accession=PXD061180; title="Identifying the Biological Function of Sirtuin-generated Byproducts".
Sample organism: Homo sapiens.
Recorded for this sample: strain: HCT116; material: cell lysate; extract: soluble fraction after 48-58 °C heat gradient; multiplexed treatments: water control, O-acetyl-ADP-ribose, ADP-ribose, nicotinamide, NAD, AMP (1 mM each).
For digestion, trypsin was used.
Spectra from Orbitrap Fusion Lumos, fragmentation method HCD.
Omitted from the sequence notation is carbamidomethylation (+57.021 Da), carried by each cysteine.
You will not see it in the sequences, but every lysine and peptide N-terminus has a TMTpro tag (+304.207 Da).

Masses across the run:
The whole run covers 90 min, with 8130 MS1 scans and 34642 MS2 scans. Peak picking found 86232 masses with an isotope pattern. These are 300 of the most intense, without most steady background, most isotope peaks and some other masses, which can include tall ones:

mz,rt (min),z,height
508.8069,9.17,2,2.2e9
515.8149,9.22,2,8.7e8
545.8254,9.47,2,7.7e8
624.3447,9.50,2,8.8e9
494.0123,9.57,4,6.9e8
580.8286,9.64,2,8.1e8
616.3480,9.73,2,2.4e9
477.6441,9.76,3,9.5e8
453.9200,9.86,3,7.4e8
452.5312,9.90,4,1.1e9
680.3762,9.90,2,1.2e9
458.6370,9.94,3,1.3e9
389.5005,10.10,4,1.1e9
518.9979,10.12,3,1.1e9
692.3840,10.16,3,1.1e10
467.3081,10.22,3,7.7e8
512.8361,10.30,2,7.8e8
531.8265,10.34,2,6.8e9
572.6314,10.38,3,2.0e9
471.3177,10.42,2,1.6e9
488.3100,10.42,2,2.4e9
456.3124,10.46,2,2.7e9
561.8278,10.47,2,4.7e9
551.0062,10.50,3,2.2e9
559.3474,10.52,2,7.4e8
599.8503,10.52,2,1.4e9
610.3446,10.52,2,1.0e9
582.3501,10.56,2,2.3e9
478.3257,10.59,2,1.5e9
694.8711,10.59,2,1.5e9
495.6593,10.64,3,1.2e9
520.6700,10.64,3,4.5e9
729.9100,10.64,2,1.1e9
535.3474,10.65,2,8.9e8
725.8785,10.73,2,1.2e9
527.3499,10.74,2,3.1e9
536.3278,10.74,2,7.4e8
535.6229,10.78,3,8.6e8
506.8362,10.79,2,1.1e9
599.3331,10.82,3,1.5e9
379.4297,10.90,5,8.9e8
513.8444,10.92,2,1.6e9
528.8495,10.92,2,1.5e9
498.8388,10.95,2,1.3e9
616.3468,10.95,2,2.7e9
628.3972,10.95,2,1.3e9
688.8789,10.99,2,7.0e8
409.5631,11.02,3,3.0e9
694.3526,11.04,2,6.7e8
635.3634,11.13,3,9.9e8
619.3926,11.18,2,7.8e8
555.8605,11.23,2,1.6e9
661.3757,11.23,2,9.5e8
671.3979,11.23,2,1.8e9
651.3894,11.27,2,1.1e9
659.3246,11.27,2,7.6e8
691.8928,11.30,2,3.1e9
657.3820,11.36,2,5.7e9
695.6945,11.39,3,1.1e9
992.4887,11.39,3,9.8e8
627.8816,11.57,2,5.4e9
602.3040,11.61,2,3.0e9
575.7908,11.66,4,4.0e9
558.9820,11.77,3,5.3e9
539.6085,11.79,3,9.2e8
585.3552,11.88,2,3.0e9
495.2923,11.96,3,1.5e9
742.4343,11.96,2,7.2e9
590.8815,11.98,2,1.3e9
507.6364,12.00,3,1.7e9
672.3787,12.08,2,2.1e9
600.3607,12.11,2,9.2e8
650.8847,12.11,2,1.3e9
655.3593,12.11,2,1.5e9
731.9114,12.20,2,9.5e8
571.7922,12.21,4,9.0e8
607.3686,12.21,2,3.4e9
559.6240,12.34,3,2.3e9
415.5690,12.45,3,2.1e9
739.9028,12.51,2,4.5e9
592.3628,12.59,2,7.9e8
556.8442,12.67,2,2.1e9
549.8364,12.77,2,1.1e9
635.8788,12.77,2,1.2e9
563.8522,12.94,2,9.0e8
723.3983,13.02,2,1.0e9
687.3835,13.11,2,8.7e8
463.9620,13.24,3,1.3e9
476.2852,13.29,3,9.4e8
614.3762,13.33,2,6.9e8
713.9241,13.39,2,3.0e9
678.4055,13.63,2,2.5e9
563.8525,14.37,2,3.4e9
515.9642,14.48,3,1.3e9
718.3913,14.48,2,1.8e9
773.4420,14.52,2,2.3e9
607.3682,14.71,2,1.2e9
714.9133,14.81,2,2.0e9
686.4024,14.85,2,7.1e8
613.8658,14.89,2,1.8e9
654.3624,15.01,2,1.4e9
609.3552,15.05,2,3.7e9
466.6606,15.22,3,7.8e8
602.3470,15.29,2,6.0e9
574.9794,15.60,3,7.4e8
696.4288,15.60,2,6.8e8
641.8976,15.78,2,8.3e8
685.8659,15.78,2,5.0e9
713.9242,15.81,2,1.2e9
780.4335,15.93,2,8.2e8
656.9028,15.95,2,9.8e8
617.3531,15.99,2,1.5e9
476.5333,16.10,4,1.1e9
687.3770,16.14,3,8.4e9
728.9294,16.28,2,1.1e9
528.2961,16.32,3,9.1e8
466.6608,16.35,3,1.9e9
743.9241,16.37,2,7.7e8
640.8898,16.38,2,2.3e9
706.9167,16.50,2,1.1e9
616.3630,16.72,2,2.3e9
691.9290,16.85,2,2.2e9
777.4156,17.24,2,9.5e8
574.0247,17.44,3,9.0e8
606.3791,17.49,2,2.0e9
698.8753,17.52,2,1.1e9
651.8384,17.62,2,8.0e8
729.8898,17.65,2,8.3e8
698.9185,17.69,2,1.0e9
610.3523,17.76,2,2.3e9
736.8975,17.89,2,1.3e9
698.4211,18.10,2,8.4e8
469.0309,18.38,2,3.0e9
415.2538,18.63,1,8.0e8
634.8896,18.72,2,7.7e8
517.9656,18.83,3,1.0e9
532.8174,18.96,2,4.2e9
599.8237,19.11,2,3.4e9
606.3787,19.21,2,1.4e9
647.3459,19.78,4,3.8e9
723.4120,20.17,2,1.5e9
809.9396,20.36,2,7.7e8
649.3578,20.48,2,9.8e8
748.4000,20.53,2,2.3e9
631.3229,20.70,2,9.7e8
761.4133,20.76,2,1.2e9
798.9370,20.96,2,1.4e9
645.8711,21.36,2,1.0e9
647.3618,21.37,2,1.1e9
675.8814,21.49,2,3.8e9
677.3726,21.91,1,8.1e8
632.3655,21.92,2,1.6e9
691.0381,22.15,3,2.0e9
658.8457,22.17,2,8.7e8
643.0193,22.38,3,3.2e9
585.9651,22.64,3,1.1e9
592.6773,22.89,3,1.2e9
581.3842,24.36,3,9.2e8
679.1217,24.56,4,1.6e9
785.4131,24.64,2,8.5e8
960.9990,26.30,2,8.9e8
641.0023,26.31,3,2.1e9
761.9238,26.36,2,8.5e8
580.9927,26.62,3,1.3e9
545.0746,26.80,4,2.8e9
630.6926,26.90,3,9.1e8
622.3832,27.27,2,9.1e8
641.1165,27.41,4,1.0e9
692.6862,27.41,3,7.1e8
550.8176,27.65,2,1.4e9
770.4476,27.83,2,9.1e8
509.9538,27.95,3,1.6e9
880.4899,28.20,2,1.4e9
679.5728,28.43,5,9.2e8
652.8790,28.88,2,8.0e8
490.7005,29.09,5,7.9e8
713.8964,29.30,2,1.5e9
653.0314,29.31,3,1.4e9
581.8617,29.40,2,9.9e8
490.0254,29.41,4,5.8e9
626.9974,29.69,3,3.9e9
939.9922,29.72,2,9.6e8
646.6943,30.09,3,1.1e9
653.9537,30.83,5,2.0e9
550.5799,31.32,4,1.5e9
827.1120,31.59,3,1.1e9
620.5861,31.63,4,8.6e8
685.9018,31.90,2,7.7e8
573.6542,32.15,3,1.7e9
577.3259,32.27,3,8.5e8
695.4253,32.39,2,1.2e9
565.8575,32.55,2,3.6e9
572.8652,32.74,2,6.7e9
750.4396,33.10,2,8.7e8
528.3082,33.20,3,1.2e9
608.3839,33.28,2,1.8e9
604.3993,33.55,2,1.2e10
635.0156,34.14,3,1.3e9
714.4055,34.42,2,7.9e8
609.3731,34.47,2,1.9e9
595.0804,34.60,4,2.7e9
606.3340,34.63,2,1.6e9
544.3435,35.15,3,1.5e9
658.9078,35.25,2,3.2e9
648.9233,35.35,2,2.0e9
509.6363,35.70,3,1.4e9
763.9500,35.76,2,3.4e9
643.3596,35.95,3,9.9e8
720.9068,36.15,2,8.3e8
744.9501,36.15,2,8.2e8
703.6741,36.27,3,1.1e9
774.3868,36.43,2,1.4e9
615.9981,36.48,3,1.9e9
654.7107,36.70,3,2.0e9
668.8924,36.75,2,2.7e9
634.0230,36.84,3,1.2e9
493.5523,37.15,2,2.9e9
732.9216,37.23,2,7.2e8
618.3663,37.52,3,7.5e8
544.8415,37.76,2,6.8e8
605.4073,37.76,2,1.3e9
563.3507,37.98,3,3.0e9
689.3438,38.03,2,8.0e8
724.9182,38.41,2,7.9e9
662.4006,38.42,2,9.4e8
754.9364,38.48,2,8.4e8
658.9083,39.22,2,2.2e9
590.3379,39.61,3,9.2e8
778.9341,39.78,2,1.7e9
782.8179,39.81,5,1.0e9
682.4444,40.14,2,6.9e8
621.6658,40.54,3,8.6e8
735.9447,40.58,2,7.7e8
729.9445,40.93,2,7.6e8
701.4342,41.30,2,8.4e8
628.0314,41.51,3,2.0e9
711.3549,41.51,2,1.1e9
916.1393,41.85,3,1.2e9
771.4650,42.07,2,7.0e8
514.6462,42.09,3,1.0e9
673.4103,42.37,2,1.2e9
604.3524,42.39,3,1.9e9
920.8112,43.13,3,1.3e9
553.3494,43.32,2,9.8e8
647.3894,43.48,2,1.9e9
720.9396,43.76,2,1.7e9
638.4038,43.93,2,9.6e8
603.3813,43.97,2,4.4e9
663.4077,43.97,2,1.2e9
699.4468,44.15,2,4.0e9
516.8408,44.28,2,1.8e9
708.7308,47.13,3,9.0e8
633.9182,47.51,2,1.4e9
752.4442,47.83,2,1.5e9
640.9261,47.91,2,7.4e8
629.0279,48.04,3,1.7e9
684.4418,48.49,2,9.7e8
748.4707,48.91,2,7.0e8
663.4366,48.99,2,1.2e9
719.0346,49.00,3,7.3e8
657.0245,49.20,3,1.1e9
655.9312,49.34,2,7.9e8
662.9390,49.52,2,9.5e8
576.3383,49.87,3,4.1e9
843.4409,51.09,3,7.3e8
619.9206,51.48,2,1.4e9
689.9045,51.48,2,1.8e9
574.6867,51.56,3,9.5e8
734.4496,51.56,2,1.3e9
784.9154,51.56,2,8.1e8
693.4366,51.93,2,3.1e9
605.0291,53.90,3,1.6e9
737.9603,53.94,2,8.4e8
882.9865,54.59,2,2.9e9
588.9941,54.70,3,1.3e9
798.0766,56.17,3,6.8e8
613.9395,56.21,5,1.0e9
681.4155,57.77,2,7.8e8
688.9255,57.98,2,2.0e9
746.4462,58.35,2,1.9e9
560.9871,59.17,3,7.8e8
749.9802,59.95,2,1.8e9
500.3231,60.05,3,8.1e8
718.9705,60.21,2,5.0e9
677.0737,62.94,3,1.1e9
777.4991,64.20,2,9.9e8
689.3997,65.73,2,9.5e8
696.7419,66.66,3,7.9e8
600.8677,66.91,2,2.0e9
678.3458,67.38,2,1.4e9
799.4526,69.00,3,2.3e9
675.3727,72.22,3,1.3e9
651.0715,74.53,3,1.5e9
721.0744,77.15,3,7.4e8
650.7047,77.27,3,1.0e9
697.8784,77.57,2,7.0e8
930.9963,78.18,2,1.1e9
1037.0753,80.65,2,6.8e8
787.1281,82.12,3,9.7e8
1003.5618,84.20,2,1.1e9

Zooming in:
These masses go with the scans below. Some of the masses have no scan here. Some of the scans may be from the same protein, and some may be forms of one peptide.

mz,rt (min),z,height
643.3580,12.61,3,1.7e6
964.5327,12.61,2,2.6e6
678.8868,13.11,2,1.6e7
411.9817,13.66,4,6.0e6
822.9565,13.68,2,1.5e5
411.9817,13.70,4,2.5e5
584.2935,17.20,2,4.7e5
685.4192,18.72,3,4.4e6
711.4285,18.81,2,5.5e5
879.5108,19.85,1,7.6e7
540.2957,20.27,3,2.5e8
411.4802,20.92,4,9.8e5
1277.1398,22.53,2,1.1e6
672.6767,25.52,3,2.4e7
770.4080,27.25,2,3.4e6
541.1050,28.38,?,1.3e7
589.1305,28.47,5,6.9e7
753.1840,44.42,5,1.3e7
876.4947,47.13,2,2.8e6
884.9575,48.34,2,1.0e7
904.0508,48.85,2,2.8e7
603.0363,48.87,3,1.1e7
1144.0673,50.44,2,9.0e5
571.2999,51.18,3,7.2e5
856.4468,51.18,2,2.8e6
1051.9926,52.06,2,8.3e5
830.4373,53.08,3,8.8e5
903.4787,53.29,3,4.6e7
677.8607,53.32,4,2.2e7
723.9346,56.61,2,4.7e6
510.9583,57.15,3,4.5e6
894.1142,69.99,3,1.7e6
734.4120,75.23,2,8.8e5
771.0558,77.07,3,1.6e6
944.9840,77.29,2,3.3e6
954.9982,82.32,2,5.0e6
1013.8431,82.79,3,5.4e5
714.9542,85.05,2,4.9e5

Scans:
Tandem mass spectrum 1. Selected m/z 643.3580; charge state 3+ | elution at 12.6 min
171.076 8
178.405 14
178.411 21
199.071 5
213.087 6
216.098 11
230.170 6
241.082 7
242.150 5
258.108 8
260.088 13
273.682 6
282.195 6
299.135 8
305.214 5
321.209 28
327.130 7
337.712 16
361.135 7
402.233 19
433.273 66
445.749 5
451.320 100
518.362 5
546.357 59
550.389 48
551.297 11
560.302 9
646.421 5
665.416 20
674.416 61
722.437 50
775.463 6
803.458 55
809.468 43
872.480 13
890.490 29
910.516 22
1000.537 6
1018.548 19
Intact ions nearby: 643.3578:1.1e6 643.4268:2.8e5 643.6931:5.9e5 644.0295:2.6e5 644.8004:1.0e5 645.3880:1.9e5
Interpreted peaks: 216.098: SQ internal | 242.150: LQ internal | 258.108: QE internal | 260.088: SGD internal | 305.214: cleaved tag | 361.135: TSGD internal | 433.273: b1 | 451.320: y1 | 518.362: a2 | 546.357: b2 | 550.389: y2 | 646.421: a3 | 665.416: y3 | 674.416: b3 | 722.437: y4 | 775.463: a4 | 803.458: b4 | 809.468: y5 | 872.480: b5-H2O | 890.490: b5 | 910.516: y6 | 1000.537: b6-H2O | 1018.548: b6
Candidate: QLQESQTSGDVK
Posterior probability: 0.99
From: Dystonin (DST, Q03001)

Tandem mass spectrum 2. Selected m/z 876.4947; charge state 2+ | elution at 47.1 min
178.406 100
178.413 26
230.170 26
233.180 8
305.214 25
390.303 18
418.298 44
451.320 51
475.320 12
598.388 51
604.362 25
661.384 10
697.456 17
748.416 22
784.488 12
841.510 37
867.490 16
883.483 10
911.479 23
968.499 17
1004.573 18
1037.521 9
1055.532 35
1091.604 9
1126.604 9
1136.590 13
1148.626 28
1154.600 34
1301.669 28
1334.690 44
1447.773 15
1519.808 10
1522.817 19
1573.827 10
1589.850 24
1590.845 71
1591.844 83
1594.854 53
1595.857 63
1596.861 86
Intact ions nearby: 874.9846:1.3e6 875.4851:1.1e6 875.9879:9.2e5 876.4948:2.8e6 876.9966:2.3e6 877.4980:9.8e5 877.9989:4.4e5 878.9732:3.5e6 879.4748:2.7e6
Interpreted peaks: 305.214: cleaved tag | 390.303: a1 | 418.298: b1 | 451.320: y1 | 475.320: b2 | 598.388: y2 | 604.362: b3 | 661.384: b4 | 697.456: y3 | 748.416: b5 | 784.488: y4 | 841.510: y5 | 867.490: precursor-H2O++ | 883.483: a6 | 911.479: b6 | 968.499: b7 | 1004.573: y6 | 1037.521: b8-H2O | 1055.532: b8 | 1091.604: y7 | 1126.604: a9 | 1136.590: b9-H2O | 1148.626: y8 | 1154.600: b9 | 1301.669: b10 | 1334.690: y10
Candidate: LGEGSYGSVFK
Posterior probability: 0.99
From: Serine/threonine-protein kinase 3 (STK3, Q13188)

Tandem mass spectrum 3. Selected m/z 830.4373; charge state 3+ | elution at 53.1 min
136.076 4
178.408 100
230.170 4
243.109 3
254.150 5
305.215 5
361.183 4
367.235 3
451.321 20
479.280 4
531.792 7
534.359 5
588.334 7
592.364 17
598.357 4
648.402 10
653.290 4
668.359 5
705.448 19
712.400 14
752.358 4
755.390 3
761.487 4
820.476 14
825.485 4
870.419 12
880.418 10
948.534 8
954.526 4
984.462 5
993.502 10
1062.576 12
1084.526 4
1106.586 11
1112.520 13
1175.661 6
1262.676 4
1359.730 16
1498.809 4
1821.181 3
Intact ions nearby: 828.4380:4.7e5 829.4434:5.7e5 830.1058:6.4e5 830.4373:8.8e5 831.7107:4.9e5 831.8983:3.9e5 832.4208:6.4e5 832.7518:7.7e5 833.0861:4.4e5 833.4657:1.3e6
Interpreted peaks: 305.215: cleaved tag | 451.321: y1 | 479.280: b2 | 534.359: y2-CH4SO | 592.364: b3 | 598.357: y2 | 648.402: y3-CH4SO | 705.448: b4 | 712.400: y3 | 761.487: y4-CH4SO | 820.476: b5 | 825.485: y4 | 948.534: b6 | 954.526: y5 | 1062.576: b7 | 1175.661: b8
Candidate: SSLLDQNLTEEEINM(ox)K as its M+1 isotope
Posterior probability: 0.90
From: Dystonin (DST, Q03001)

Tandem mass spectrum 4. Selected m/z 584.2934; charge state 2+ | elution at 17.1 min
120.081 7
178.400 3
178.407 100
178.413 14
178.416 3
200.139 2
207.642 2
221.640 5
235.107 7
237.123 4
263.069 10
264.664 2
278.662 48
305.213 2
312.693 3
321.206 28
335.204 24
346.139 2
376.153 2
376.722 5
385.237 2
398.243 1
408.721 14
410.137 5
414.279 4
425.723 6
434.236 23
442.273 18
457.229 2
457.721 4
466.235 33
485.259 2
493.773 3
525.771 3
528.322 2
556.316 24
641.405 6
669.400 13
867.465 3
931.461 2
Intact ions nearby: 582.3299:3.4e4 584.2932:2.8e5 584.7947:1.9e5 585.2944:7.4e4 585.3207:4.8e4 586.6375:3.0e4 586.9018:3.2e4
Interpreted peaks: 120.081: imm. F | 237.123: y2 | 305.213: cleaved tag | 376.153: IM(ox)D internal | 408.721: b4++ | 410.137: M(ox)DF internal | 414.279: a1 | 442.273: b1 | 457.229: b5-H2O++ | 457.721: b5-NH3++ | 466.235: b5++ | 528.322: a2 | 556.316: b2 | 641.405: a3 | 669.400: b3 | 867.465: b5-CH4SO | 931.461: b5
Candidate: HNIM(ox)DFA
Posterior probability: 0.98
From: Clathrin heavy chain 1 (CLTC, Q00610)

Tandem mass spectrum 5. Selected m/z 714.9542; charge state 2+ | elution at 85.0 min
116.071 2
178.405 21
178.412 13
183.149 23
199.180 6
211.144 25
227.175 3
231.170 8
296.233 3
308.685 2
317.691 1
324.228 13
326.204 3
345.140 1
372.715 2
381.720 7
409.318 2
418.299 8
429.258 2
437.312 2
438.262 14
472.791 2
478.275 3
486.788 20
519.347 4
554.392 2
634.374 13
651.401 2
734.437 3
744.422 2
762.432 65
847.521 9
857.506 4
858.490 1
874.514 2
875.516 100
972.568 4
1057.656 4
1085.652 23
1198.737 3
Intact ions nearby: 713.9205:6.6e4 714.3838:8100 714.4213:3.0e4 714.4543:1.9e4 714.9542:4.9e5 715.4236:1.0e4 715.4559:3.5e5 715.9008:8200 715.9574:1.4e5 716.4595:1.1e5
Interpreted peaks: 183.149: LP-CO internal | 199.180: LI-CO internal | 211.144: LP internal | 227.175: LI internal | 231.170: y2 | 324.228: LPL internal | 345.140: TDQ internal | 418.299: b1 | 437.312: LPLI internal | 519.347: b2 | 554.392: y5 | 634.374: b3 | 734.437: a4 | 744.422: b4-H2O | 762.432: b4 | 847.521: a5 | 857.506: b5-H2O | 858.490: b5-NH3 | 875.516: b5 | 972.568: b6 | 1057.656: a7 | 1085.652: b7 | 1198.737: b8
Candidate: LTDQLPLIIV
Posterior probability: 0.99
From: Clathrin heavy chain 1 (CLTC, Q00610) (or a close relative)

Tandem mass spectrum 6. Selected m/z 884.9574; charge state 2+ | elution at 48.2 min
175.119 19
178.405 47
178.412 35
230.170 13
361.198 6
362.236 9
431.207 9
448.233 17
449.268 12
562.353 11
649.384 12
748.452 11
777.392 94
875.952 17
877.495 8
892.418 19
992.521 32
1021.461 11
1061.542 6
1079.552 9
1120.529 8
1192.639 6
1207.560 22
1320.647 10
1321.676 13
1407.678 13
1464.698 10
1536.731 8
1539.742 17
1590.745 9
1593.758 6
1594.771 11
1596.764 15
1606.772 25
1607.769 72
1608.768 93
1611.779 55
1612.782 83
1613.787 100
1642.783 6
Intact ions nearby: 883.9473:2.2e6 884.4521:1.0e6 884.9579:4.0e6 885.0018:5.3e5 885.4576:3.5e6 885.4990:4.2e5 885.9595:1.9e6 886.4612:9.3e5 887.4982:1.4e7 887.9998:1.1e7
Interpreted peaks: 175.119: y1 | 362.236: b1 | 431.207: y3-NH3 | 448.233: y3 | 449.268: b2 | 562.353: b3 | 649.384: b4 | 748.452: b5 | 777.392: y6 | 875.952: precursor-H2O++ | 877.495: b6 | 892.418: y7 | 992.521: b7 | 1021.461: y8 | 1061.542: b8-H2O | 1079.552: b8 | 1120.529: y9 | 1192.639: b9 | 1207.560: y10 | 1320.647: y11 | 1321.676: b10 | 1407.678: y12
Candidate: GSLSVEDSLECLR
Posterior probability: 0.99
From: Clathrin heavy chain 1 (CLTC, Q00610)

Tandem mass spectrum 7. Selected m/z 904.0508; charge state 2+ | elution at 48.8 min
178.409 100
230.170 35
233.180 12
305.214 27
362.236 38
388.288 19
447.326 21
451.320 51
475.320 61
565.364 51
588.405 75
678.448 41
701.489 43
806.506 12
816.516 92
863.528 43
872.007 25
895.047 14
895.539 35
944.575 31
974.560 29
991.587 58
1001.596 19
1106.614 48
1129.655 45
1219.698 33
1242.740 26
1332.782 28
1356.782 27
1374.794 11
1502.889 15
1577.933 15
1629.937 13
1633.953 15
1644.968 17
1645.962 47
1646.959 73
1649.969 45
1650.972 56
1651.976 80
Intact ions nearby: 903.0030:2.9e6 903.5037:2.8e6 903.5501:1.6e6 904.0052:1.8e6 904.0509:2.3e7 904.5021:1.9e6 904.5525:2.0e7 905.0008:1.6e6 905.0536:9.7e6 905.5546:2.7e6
Interpreted peaks: 305.214: cleaved tag | 362.236: b1 | 447.326: a2 | 451.320: y1 | 475.320: b2 | 565.364: y2 | 588.405: b3 | 678.448: y3 | 701.489: b4 | 806.506: y4 | 816.516: b5 | 863.528: y5 | 895.047: precursor-H2O++ | 895.539: precursor-NH3++ | 944.575: b6 | 974.560: y6-NH3 | 991.587: y6 | 1001.596: b7 | 1106.614: y7 | 1129.655: b8 | 1219.698: y8 | 1242.740: b9 | 1332.782: y9 | 1356.782: b10
Candidate: GILLDQGQLNK
Posterior probability: 0.99
From: Clathrin heavy chain 1 (CLTC, Q00610) (or a close relative)

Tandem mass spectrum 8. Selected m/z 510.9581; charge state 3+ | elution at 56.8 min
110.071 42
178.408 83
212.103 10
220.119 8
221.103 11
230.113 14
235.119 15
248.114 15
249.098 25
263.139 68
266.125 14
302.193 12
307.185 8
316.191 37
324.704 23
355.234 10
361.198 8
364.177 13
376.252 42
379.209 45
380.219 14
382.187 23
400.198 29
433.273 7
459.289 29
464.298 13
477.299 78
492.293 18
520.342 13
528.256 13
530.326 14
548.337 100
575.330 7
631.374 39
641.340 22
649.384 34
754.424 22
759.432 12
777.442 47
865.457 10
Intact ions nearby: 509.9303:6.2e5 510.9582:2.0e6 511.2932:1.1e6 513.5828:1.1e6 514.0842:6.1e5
Interpreted peaks: 110.071: imm. H | 212.103: TQ-H2O internal | 230.113: TQ internal | 235.119: HP internal | 263.139: y2 | 266.125: QH internal | 355.234: QLL internal | 376.252: b1 | 379.209: LQH internal | 382.187: y3-H2O | 400.198: y3 | 459.289: b2-H2O | 477.299: b2 | 492.293: LLQH internal | 520.342: a3 | 528.256: y4 | 530.326: b3-H2O | 548.337: b3 | 631.374: b4-H2O | 641.340: y5 | 649.384: b4 | 754.424: y6 | 759.432: b5-H2O | 777.442: b5 | 865.457: y7-NH3
Candidate: ATATQLLQHPF
Posterior probability: 0.99
From: Serine/threonine-protein kinase 3 (STK3, Q13188) (or a close relative)

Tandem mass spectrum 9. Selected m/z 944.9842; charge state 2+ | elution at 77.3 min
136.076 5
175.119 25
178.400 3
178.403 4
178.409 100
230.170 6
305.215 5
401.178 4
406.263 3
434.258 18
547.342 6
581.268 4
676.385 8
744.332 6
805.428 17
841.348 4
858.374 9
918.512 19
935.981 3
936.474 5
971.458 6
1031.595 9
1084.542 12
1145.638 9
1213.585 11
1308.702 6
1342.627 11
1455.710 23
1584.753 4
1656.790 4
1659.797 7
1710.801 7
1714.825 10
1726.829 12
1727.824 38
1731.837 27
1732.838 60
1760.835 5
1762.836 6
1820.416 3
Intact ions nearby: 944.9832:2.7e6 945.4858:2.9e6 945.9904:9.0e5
Interpreted peaks: 136.076: imm. Y | 175.119: y1 | 305.215: cleaved tag | 401.178: y3-NH3 | 406.263: a1 | 434.258: b1 | 547.342: b2 | 581.268: y4 | 676.385: b3 | 744.332: y5 | 805.428: b4 | 841.348: y6-NH3 | 858.374: y6 | 918.512: b5 | 935.981: precursor-H2O++ | 936.474: precursor-NH3++ | 971.458: y7 | 1031.595: b6 | 1084.542: y8 | 1145.638: b7 | 1213.585: y9 | 1308.702: b8 | 1342.627: y10 | 1455.710: y11
Candidate: ELEELINYYQDR
Posterior probability: 0.99
From: Clathrin heavy chain 1 (CLTC, Q00610)

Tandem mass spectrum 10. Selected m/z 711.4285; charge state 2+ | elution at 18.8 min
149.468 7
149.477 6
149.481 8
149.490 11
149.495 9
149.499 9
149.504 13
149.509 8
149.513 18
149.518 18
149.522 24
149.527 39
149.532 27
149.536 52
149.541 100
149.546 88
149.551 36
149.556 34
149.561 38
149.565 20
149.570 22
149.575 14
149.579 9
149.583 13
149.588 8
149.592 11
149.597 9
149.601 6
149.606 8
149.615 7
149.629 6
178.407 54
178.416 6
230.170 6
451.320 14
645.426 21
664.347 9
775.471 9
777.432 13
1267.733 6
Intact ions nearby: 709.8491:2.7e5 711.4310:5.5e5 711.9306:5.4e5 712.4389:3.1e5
Interpreted peaks: 451.320: y1 | 645.426: y3 | 664.347: b3 | 777.432: b4
Candidate: ETEIPPK
Posterior probability: 0.80
From: Dystonin (DST, Q03001), if the peptide is right

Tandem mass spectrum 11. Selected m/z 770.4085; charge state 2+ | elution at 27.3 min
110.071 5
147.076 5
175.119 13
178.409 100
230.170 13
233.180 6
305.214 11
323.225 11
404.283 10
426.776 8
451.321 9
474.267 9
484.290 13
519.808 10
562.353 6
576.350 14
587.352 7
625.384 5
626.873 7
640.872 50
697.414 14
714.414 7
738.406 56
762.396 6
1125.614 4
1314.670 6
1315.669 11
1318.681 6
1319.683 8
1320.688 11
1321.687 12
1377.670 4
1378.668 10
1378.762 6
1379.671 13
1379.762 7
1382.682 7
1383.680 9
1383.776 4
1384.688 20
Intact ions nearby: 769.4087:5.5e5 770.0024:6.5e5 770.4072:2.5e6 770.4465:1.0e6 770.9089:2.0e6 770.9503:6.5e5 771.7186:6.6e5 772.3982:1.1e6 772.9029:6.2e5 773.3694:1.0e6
Interpreted peaks: 175.119: y1 | 305.214: cleaved tag | 474.267: y4
Candidate: TNANVFDEAVR
Posterior probability: 0.60
From: F-box DNA helicase 1 (FBH1, Q8NFZ0), if the peptide is right

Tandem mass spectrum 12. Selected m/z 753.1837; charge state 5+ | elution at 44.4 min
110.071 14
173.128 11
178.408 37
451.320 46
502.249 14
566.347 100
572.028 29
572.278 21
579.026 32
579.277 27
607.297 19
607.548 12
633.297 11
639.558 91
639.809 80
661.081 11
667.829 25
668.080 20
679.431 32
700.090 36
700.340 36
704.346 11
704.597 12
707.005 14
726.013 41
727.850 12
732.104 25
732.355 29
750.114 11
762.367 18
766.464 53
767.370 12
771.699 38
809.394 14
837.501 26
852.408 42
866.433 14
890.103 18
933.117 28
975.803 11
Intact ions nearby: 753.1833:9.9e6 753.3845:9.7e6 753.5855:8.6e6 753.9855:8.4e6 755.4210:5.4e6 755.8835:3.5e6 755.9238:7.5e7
Interpreted peaks: no ion series assigned
Candidate: no confident match

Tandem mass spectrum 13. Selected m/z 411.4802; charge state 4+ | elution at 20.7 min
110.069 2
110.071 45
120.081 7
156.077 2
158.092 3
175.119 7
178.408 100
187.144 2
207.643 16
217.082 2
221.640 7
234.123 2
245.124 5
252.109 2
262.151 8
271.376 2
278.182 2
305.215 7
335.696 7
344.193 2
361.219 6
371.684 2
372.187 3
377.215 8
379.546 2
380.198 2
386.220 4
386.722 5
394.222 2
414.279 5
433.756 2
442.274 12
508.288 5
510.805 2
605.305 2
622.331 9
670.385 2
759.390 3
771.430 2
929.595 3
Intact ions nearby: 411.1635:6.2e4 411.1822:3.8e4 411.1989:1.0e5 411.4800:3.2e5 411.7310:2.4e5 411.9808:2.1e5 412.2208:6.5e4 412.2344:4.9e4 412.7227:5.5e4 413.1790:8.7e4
Interpreted peaks: 110.071: imm. H | 120.081: imm. F | 158.092: y1-NH3 | 175.119: y1 | 217.082: DT internal | 221.640: b1++ | 245.124: y2-NH3 | 252.109: HN internal | 262.151: y2 | 278.182: b2++ | 305.215: cleaved tag | 335.696: b3++ | 344.193: y3-NH3 | 361.219: y3 | 371.684: y6-NH3++ | 377.215: b4-H2O++ | 380.198: y6++ | 386.220: b4++ | 414.279: a1 | 433.756: b5-H2O++ | 442.274: b1 | 508.288: y4 | 605.305: y5-NH3 | 622.331: y5 | 670.385: b3 | 759.390: y6 | 771.430: b4
Candidate: HLDTLHNFVSR
Posterior probability: 0.99
From: Dystonin (DST, Q03001)

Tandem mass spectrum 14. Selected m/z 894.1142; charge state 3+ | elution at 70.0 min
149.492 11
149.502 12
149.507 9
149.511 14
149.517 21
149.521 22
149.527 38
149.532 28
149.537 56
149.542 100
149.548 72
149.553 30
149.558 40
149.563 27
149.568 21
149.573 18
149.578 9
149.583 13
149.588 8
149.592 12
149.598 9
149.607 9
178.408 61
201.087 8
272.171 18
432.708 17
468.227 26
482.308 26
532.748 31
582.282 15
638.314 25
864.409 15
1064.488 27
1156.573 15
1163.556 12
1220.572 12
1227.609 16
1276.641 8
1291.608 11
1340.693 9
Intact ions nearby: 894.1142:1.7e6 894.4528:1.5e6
Interpreted peaks: 272.171: y2 | 482.308: y4 | 638.314: b3 | 864.409: b5 | 1064.488: b7 | 1156.573: y10-CH4SO | 1163.556: b8 | 1220.572: y10 | 1227.609: y11-CH4SO | 1276.641: b9 | 1291.608: y11 | 1340.693: y12-CH4SO
Candidate: AM(ox)DPEAEVLLAYEM(ox)NGQPLPR
Posterior probability: 0.90
From: Sulfite oxidase, mitochondrial (SUOX, P51687)

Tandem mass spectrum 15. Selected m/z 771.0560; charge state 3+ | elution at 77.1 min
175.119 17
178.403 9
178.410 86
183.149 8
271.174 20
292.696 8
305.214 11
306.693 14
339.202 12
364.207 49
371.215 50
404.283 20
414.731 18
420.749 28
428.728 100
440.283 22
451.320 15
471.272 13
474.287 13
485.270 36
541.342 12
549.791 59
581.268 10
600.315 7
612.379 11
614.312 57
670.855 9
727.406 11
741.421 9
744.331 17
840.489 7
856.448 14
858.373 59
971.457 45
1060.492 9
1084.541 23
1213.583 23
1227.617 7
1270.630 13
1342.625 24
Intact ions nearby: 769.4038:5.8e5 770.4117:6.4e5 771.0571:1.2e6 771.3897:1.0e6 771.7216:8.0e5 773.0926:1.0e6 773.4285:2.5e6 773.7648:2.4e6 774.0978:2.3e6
Compared with scan 9, this peptide measures about 422.19 Da heavier. Recurring here: scan 9's y1, y4, y5, y6, y7, y8, y9 and y10. Shifted by that mass: scan 9's b1 to 856.448 (b5 here), b4 to 1227.617 (b8 here).
Interpreted peaks: 175.119: y1 | 271.174: b2++ | 305.214: cleaved tag | 306.693: b3++ | 364.207: b4++ | 404.283: b1 | 428.728: b5++ | 485.270: b6++ | 541.342: b2 | 549.791: b7++ | 581.268: y4 | 612.379: b3 | 614.312: b8++ | 670.855: b9++ | 727.406: b4 | 744.331: y5 | 856.448: b5 | 858.373: y6 | 971.457: y7 | 1084.541: y8 | 1213.583: y9 | 1227.617: b8 | 1342.625: y10
Candidate: VHADELEELINYYQDR
Posterior probability: 0.99
From: Clathrin heavy chain 1 (CLTC, Q00610)

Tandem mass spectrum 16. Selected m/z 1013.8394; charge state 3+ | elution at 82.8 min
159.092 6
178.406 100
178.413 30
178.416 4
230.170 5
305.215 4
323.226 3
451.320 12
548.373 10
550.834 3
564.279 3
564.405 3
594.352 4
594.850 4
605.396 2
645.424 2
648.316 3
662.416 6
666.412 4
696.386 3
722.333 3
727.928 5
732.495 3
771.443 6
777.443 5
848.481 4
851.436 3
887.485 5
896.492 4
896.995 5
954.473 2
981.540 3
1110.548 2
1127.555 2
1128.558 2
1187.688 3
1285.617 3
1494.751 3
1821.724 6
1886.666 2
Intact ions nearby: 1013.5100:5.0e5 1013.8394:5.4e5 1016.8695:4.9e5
Interpreted peaks: 159.092: imm. W | 305.215: cleaved tag | 451.320: y1 | 548.373: y2 | 605.396: y3 | 662.416: y4 | 696.386: b3 | 777.443: y5 | 848.481: y6 | 1127.555: b7 | 1128.558: b7 iso1 | 1285.617: y21++
Candidate: YDIDTNTWM(ox)LLSEDTAADGGPK as its M+2 isotope
Posterior probability: 0.85
Next best: YDIDTNTW(ox)MLLSEDTAADGGPK as its M+2 isotope - 0.05
Same sequence; the site is what is uncertain.
From: Muskelin (MKLN1, Q9UL63)

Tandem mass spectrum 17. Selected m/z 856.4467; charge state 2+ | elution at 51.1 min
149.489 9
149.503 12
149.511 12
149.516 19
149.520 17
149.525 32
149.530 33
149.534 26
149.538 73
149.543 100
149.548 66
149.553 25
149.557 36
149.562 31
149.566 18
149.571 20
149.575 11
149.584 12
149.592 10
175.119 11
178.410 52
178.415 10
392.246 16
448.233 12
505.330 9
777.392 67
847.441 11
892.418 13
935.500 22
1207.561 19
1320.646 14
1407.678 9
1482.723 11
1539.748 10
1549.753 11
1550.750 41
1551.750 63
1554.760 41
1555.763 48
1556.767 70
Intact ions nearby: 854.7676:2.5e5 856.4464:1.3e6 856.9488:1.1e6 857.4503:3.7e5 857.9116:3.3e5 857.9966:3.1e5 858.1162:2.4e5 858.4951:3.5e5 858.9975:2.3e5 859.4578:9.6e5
Against scan 6, the neutral mass is about 57.02 Da lighter. Recurring here: that scan's y1, y3, y6, y7, y10 and y11. Shifted by that mass: that scan's b2 to 392.246 (b1 here), b3 to 505.330 (b2 here), b7 to 935.500 (b6 here).
Interpreted peaks: 175.119: y1 | 392.246: b1 | 448.233: y3 | 505.330: b2 | 777.392: y6 | 847.441: precursor-H2O++ | 892.418: y7 | 935.500: b6 | 1207.561: y10 | 1320.646: y11
Candidate: SLSVEDSLECLR
Posterior probability: 0.99
From: Clathrin heavy chain 1 (CLTC, Q00610)

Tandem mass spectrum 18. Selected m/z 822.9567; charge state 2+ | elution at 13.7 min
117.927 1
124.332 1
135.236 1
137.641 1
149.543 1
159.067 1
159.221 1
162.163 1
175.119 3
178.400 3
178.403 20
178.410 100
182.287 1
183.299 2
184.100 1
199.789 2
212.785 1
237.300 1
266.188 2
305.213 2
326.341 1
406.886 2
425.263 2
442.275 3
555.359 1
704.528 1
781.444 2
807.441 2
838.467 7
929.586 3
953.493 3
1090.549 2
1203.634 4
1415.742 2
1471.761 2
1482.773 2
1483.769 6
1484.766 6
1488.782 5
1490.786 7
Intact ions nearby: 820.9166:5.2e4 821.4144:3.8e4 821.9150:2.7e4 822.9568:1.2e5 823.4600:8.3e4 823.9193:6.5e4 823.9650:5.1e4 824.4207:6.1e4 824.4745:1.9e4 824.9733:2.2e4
Interpreted peaks: 175.119: y1 | 305.213: cleaved tag | 425.263: y3 | 442.275: b1 | 555.359: b2 | 807.441: b4 | 838.467: y6 | 953.493: y7 | 1090.549: y8 | 1203.634: y9
Candidate: HLHDNWILHR
Posterior probability: 0.90
From: Cyclin-dependent kinase 11A (CDK11A, Q9UQ88) (or a close relative)

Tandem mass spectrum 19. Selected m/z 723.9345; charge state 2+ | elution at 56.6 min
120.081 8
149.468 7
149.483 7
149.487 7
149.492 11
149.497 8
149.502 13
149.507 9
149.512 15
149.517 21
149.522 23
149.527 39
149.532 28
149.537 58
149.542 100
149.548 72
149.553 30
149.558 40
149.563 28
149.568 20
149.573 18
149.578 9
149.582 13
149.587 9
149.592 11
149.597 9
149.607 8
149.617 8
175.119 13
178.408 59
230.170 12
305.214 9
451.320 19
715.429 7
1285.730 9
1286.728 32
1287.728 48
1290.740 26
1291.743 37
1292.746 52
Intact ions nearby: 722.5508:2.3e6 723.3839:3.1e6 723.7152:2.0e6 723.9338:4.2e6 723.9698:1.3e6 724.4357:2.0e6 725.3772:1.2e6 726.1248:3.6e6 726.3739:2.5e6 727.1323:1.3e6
Interpreted peaks: 175.119: y1 | 305.214: cleaved tag | 715.429: precursor-NH3++
Candidate: TLEQALQLAR
Posterior probability: 0.60
From: Dystonin (DST, Q03001), if the peptide is right

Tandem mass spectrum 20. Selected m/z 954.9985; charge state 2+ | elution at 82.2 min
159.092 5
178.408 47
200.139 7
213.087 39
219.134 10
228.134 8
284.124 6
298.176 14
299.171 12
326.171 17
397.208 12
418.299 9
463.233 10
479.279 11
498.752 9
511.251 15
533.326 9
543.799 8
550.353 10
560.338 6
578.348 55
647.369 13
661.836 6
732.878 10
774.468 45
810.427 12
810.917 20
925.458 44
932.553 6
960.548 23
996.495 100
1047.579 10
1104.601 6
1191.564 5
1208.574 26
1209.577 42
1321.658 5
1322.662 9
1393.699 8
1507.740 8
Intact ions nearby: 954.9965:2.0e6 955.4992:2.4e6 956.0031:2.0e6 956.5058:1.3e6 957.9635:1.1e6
Interpreted peaks: 219.134: y2 | 284.124: DAP internal | 299.171: IAN internal | 326.171: PDI internal | 397.208: APDI internal | 418.299: b1 | 511.251: PDIAN internal | 533.326: b2 | 647.369: b3 | 810.427: b4 | 925.458: b5 | 996.495: b6 | 1208.574: b8 | 1321.658: b9
Candidate: LDNYDAPDIANIAIS
Posterior probability: 0.99
From: Clathrin heavy chain 1 (CLTC, Q00610)

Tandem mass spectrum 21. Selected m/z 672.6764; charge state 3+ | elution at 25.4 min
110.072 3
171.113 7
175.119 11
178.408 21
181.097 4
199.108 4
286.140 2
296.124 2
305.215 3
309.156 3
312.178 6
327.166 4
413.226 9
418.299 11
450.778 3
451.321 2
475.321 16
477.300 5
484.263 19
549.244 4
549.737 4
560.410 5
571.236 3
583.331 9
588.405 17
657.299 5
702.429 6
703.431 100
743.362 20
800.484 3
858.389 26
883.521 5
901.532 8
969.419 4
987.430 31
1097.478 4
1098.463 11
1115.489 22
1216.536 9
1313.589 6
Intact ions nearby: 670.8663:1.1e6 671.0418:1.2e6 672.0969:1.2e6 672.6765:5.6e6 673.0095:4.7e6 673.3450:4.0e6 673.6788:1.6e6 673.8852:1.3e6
Interpreted peaks: 110.072: imm. H | 171.113: GL internal | 175.119: y1 | 181.097: PT-H2O internal | 199.108: PT internal | 286.140: GLD internal | 305.215: cleaved tag | 309.156: PTQ-H2O internal | 312.178: y2 | 327.166: PTQ internal | 413.226: y3 | 418.299: b1 | 475.321: b2 | 484.263: y4 | 549.244: y9-H2O++ | 549.737: y9-NH3++ | 560.410: a3 | 571.236: PTQED internal | 583.331: y5 | 588.405: b3 | 657.299: y11++ | 703.431: b4 | 743.362: y6 | 800.484: b5 | 858.389: y7 | 883.521: b6-H2O | 901.532: b6 | 969.419: y8-H2O | 987.430: y8 | 1097.478: y9-H2O | 1098.463: y9-NH3 | 1115.489: y9 | 1216.536: y10 | 1313.589: y11
Candidate: LGLDPTQEDCVATHR
Posterior probability: 0.99
From: Hexokinase-2 (HK2, P52789)

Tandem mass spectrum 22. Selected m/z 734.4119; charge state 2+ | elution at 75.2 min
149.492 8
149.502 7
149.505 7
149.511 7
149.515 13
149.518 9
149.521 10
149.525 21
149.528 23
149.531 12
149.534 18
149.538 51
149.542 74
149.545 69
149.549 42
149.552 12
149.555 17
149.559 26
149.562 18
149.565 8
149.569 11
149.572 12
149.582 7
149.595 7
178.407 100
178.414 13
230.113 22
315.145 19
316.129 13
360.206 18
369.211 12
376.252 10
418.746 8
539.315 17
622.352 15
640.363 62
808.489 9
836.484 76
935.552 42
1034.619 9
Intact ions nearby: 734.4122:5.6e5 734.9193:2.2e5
Interpreted peaks: 315.145: y2-H2O | 316.129: y2-NH3 | 376.252: b1 | 539.315: b2 | 622.352: b3-H2O | 640.363: b3 | 808.489: a5 | 836.484: b5 | 935.552: b6 | 1034.619: b7
Candidate: AYTPVVVTQW
Posterior probability: 0.99
From: Cyclin-dependent kinase 11A (CDK11A, Q9UQ88)

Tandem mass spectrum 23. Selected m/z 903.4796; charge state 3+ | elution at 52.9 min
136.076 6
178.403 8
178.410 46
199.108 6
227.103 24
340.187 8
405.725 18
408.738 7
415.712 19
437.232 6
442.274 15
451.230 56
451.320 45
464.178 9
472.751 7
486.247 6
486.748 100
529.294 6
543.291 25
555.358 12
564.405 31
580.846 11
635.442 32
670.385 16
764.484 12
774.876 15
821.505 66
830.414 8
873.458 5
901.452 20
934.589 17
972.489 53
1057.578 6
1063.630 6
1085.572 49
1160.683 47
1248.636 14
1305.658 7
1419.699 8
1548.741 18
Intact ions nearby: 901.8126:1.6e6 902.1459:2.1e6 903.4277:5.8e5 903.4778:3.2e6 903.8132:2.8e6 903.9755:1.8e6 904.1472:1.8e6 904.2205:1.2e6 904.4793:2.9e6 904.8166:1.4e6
Interpreted peaks: 136.076: imm. Y | 199.108: EP-CO internal | 227.103: EP internal | 340.187: PEI internal | 415.712: b4++ | 442.274: b1 | 451.230: b5++ | 451.320: y1 | 464.178: YGNE internal | 486.748: b6++ | 543.291: b7++ | 555.358: b2 | 564.405: y2 | 580.846: y8++ | 635.442: y3 | 670.385: b3 | 764.484: y4 | 774.876: b11++ | 821.505: y5 | 830.414: b4 | 873.458: a5 | 901.452: b5 | 934.589: y6 | 972.489: b6 | 1057.578: a7 | 1063.630: y7 | 1085.572: b7 | 1160.683: y8 | 1248.636: b8 | 1305.658: b9 | 1419.699: b10 | 1548.741: b11
Candidate: HIDCAAIYGNEPEIGEALK
Posterior probability: 0.99
From: Aldo-keto reductase family 1 member A1 (AKR1A1, P14550)

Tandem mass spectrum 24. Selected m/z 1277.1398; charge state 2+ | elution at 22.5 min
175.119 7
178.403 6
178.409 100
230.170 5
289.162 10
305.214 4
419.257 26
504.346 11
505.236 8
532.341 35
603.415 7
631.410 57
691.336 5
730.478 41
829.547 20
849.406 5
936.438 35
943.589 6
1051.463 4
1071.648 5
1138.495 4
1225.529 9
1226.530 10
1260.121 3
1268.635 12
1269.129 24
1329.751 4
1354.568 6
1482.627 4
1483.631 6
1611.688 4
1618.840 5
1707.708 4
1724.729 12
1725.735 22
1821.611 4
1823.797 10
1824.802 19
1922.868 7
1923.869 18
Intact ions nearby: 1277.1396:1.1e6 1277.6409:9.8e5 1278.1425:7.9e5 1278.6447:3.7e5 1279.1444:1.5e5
Interpreted peaks: 175.119: y1 | 289.162: y2 | 305.214: cleaved tag | 419.257: b1 | 504.346: a2 | 505.236: y4 | 532.341: b2 | 603.415: a3 | 631.410: b3 | 691.336: y6 | 730.478: b4 | 829.547: b5 | 849.406: y8 | 936.438: y9 | 943.589: b6 | 1051.463: y10 | 1071.648: b7 | 1138.495: y11 | 1225.529: y12 | 1226.530: y12 iso1 | 1268.635: precursor-NH3++ | 1269.129: precursor-NH3++ iso1 | 1354.568: y13 | 1482.627: y14 | 1483.631: y14 iso1 | 1707.708: y16-NH3 | 1724.729: y16 | 1725.735: y16 iso1 | 1823.797: y17 | 1824.802: y17 iso1 | 1922.868: y18
Candidate: NLVVVNQQESSDSGTSVSENR
Posterior probability: 0.99
From: E3 ubiquitin-protein ligase Mdm2 (MDM2, Q00987)

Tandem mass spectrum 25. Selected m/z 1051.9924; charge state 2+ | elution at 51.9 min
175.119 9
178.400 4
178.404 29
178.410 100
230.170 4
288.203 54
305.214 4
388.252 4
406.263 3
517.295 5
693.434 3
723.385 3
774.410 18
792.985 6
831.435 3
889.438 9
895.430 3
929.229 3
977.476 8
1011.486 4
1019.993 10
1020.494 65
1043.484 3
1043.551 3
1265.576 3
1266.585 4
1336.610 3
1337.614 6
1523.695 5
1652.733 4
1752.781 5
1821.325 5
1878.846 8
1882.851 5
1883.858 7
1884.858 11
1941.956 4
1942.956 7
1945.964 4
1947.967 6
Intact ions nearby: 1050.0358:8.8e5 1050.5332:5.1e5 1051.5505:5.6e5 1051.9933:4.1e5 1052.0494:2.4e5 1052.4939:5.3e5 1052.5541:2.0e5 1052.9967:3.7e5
Interpreted peaks: 175.119: y1 | 288.203: y2 | 305.214: cleaved tag | 517.295: b2-CH4SO | 774.410: y7 | 831.435: b5-CH4SO | 889.438: y8 | 895.430: b5 | 1019.993: precursor-CH4SO++ | 1043.484: precursor-NH3++ | 1265.576: b9-CH4SO | 1266.585: b9-CH4SO iso1 | 1336.610: y13
Candidate: M(ox)EWGAFGDDGSLNDIR
Posterior probability: 0.90
From: Hexokinase-2 (HK2, P52789)

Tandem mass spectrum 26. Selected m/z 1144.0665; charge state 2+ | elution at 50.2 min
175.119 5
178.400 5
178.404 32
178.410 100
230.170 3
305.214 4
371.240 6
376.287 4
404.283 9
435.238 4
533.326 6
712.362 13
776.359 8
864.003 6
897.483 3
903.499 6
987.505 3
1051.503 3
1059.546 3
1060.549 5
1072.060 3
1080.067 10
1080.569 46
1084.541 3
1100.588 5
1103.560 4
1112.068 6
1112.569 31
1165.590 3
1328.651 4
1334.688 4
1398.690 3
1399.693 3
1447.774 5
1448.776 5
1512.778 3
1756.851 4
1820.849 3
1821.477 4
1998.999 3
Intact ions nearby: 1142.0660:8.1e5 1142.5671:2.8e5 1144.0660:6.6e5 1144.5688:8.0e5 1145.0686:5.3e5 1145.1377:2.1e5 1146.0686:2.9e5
Interpreted peaks: 175.119: y1 | 305.214: cleaved tag | 371.240: y3-CH4SO | 376.287: a1 | 404.283: b1 | 435.238: y3 | 533.326: b2 | 712.362: y6-CH4SO | 776.359: y6 | 987.505: b6-CH4SO | 1051.503: b6 | 1059.546: y9-CH4SO | 1100.588: b7-CH4SO | 1112.068: precursor-CH4SO++ | 1334.688: b9-CH4SO | 1398.690: b9 | 1399.693: b9 iso1 | 1447.774: b10-CH4SO | 1448.776: b10-CH4SO iso1
Candidate: VEM(ox)ENQIYAIPEDIM(ox)R
Posterior probability: 0.90
From: Hexokinase-2 (HK2, P52789)

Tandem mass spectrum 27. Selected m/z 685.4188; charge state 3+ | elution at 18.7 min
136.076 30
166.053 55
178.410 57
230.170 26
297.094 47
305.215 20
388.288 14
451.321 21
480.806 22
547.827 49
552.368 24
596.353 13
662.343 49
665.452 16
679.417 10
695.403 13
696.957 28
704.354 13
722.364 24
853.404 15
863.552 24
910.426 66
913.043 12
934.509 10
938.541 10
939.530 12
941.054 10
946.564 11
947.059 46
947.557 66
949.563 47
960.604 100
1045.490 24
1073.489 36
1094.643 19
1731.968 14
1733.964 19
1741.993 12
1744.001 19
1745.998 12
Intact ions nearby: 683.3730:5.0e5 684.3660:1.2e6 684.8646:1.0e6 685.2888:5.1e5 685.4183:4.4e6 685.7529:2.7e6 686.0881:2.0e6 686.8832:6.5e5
Interpreted peaks: 305.215: cleaved tag | 451.321: y1 | 480.806: y6++ | 547.827: b4++ | 552.368: y2 | 596.353: b5++ | 662.343: b3 | 665.452: y3 | 679.417: precursor-H2O+++ | 695.403: b7++ | 696.957: y7++ | 863.552: y5 | 960.604: y6 | 1094.643: b4
Candidate: NQDKPPTLTK
Posterior probability: 0.99
From: Ceramide synthase 5 (CERS5, Q8N5B7)

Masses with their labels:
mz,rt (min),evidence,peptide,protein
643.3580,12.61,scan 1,QLQESQTSGDVK,DST
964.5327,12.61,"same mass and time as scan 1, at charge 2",QLQESQTSGDVK,DST
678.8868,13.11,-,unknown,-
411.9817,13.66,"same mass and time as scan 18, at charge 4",HLHDNWILHR,CDK11A (or a close relative)
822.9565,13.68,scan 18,HLHDNWILHR,CDK11A (or a close relative)
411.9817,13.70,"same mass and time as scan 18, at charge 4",HLHDNWILHR,CDK11A (or a close relative)
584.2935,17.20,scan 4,HNIM(ox)DFA,CLTC
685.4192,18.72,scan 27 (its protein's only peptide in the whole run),NQDKPPTLTK,CERS5 (rests on one peptide)
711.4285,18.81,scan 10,ETEIPPK (uncertain),"DST, if the peptide is right"
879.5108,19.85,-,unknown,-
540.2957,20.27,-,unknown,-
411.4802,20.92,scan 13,HLDTLHNFVSR,DST
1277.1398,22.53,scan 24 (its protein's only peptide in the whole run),NLVVVNQQESSDSGTSVSENR,MDM2 (rests on one peptide)
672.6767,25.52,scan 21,LGLDPTQEDCVATHR,HK2
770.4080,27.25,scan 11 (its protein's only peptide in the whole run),TNANVFDEAVR (uncertain),"FBH1, if the peptide is right (rests on one peptide)"
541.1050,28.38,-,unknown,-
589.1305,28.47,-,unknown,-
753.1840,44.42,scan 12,unknown,-
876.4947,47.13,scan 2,LGEGSYGSVFK,STK3
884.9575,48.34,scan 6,GSLSVEDSLECLR,CLTC
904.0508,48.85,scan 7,GILLDQGQLNK,CLTC (or a close relative)
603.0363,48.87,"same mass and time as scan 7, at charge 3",GILLDQGQLNK,CLTC (or a close relative)
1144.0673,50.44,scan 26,VEM(ox)ENQIYAIPEDIM(ox)R,HK2
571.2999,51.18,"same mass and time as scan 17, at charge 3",SLSVEDSLECLR,CLTC
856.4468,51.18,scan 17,SLSVEDSLECLR,CLTC
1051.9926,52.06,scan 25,M(ox)EWGAFGDDGSLNDIR,HK2
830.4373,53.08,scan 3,SSLLDQNLTEEEINM(ox)K as its M+1 isotope,DST
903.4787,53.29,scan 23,HIDCAAIYGNEPEIGEALK,AKR1A1
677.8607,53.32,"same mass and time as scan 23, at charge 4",HIDCAAIYGNEPEIGEALK,AKR1A1
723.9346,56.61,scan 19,TLEQALQLAR (uncertain),"DST, if the peptide is right"
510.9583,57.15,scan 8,ATATQLLQHPF,STK3 (or a close relative)
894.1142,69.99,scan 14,AM(ox)DPEAEVLLAYEM(ox)NGQPLPR,SUOX
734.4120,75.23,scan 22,AYTPVVVTQW,CDK11A
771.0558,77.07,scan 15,VHADELEELINYYQDR,CLTC
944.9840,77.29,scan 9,ELEELINYYQDR,CLTC
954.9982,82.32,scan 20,LDNYDAPDIANIAIS,CLTC
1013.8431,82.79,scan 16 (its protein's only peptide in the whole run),YDIDTNTWM(ox)LLSEDTAADGGPK as its M+2 isotope (site uncertain),MKLN1 (rests on one peptide)
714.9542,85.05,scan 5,LTDQLPLIIV,CLTC (or a close relative)

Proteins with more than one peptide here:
- Scans 1, 3 and 13: 3 peptides of Dystonin (DST, Q03001). These scans cover residues 591-606, 697-707 and 1535-1546 of its 7570 residues. Scans 10 and 19 may belong here too.
- Scans 2 and 8: 2 peptides of Serine/threonine-protein kinase 3 (STK3, Q13188). These scans cover residues 33-43 and 267-277 of its 491 residues. 1 of the peptides could also come from a close relative.
- Scans 4, 5, 6, 7, 9, 15, 17 and 20: 8 peptides of Clathrin heavy chain 1 (CLTC, Q00610). These scans cover residues 419-429, 656-668, 768-777, 1047-1061, 1278-1293 and 1589-1595 of its 1675 residues. 2 of the peptides could also come from a close relative.
- Scans 18 and 22: 2 peptides of Cyclin-dependent kinase 11A (CDK11A, Q9UQ88). These scans cover residues 540-549 and 581-590 of its 783 residues. 1 of the peptides could also come from a close relative.
- Scans 21, 25 and 26: 3 peptides of Hexokinase-2 (HK2, P52789). These scans cover residues 105-120, 259-274 and 359-373 of its 917 residues.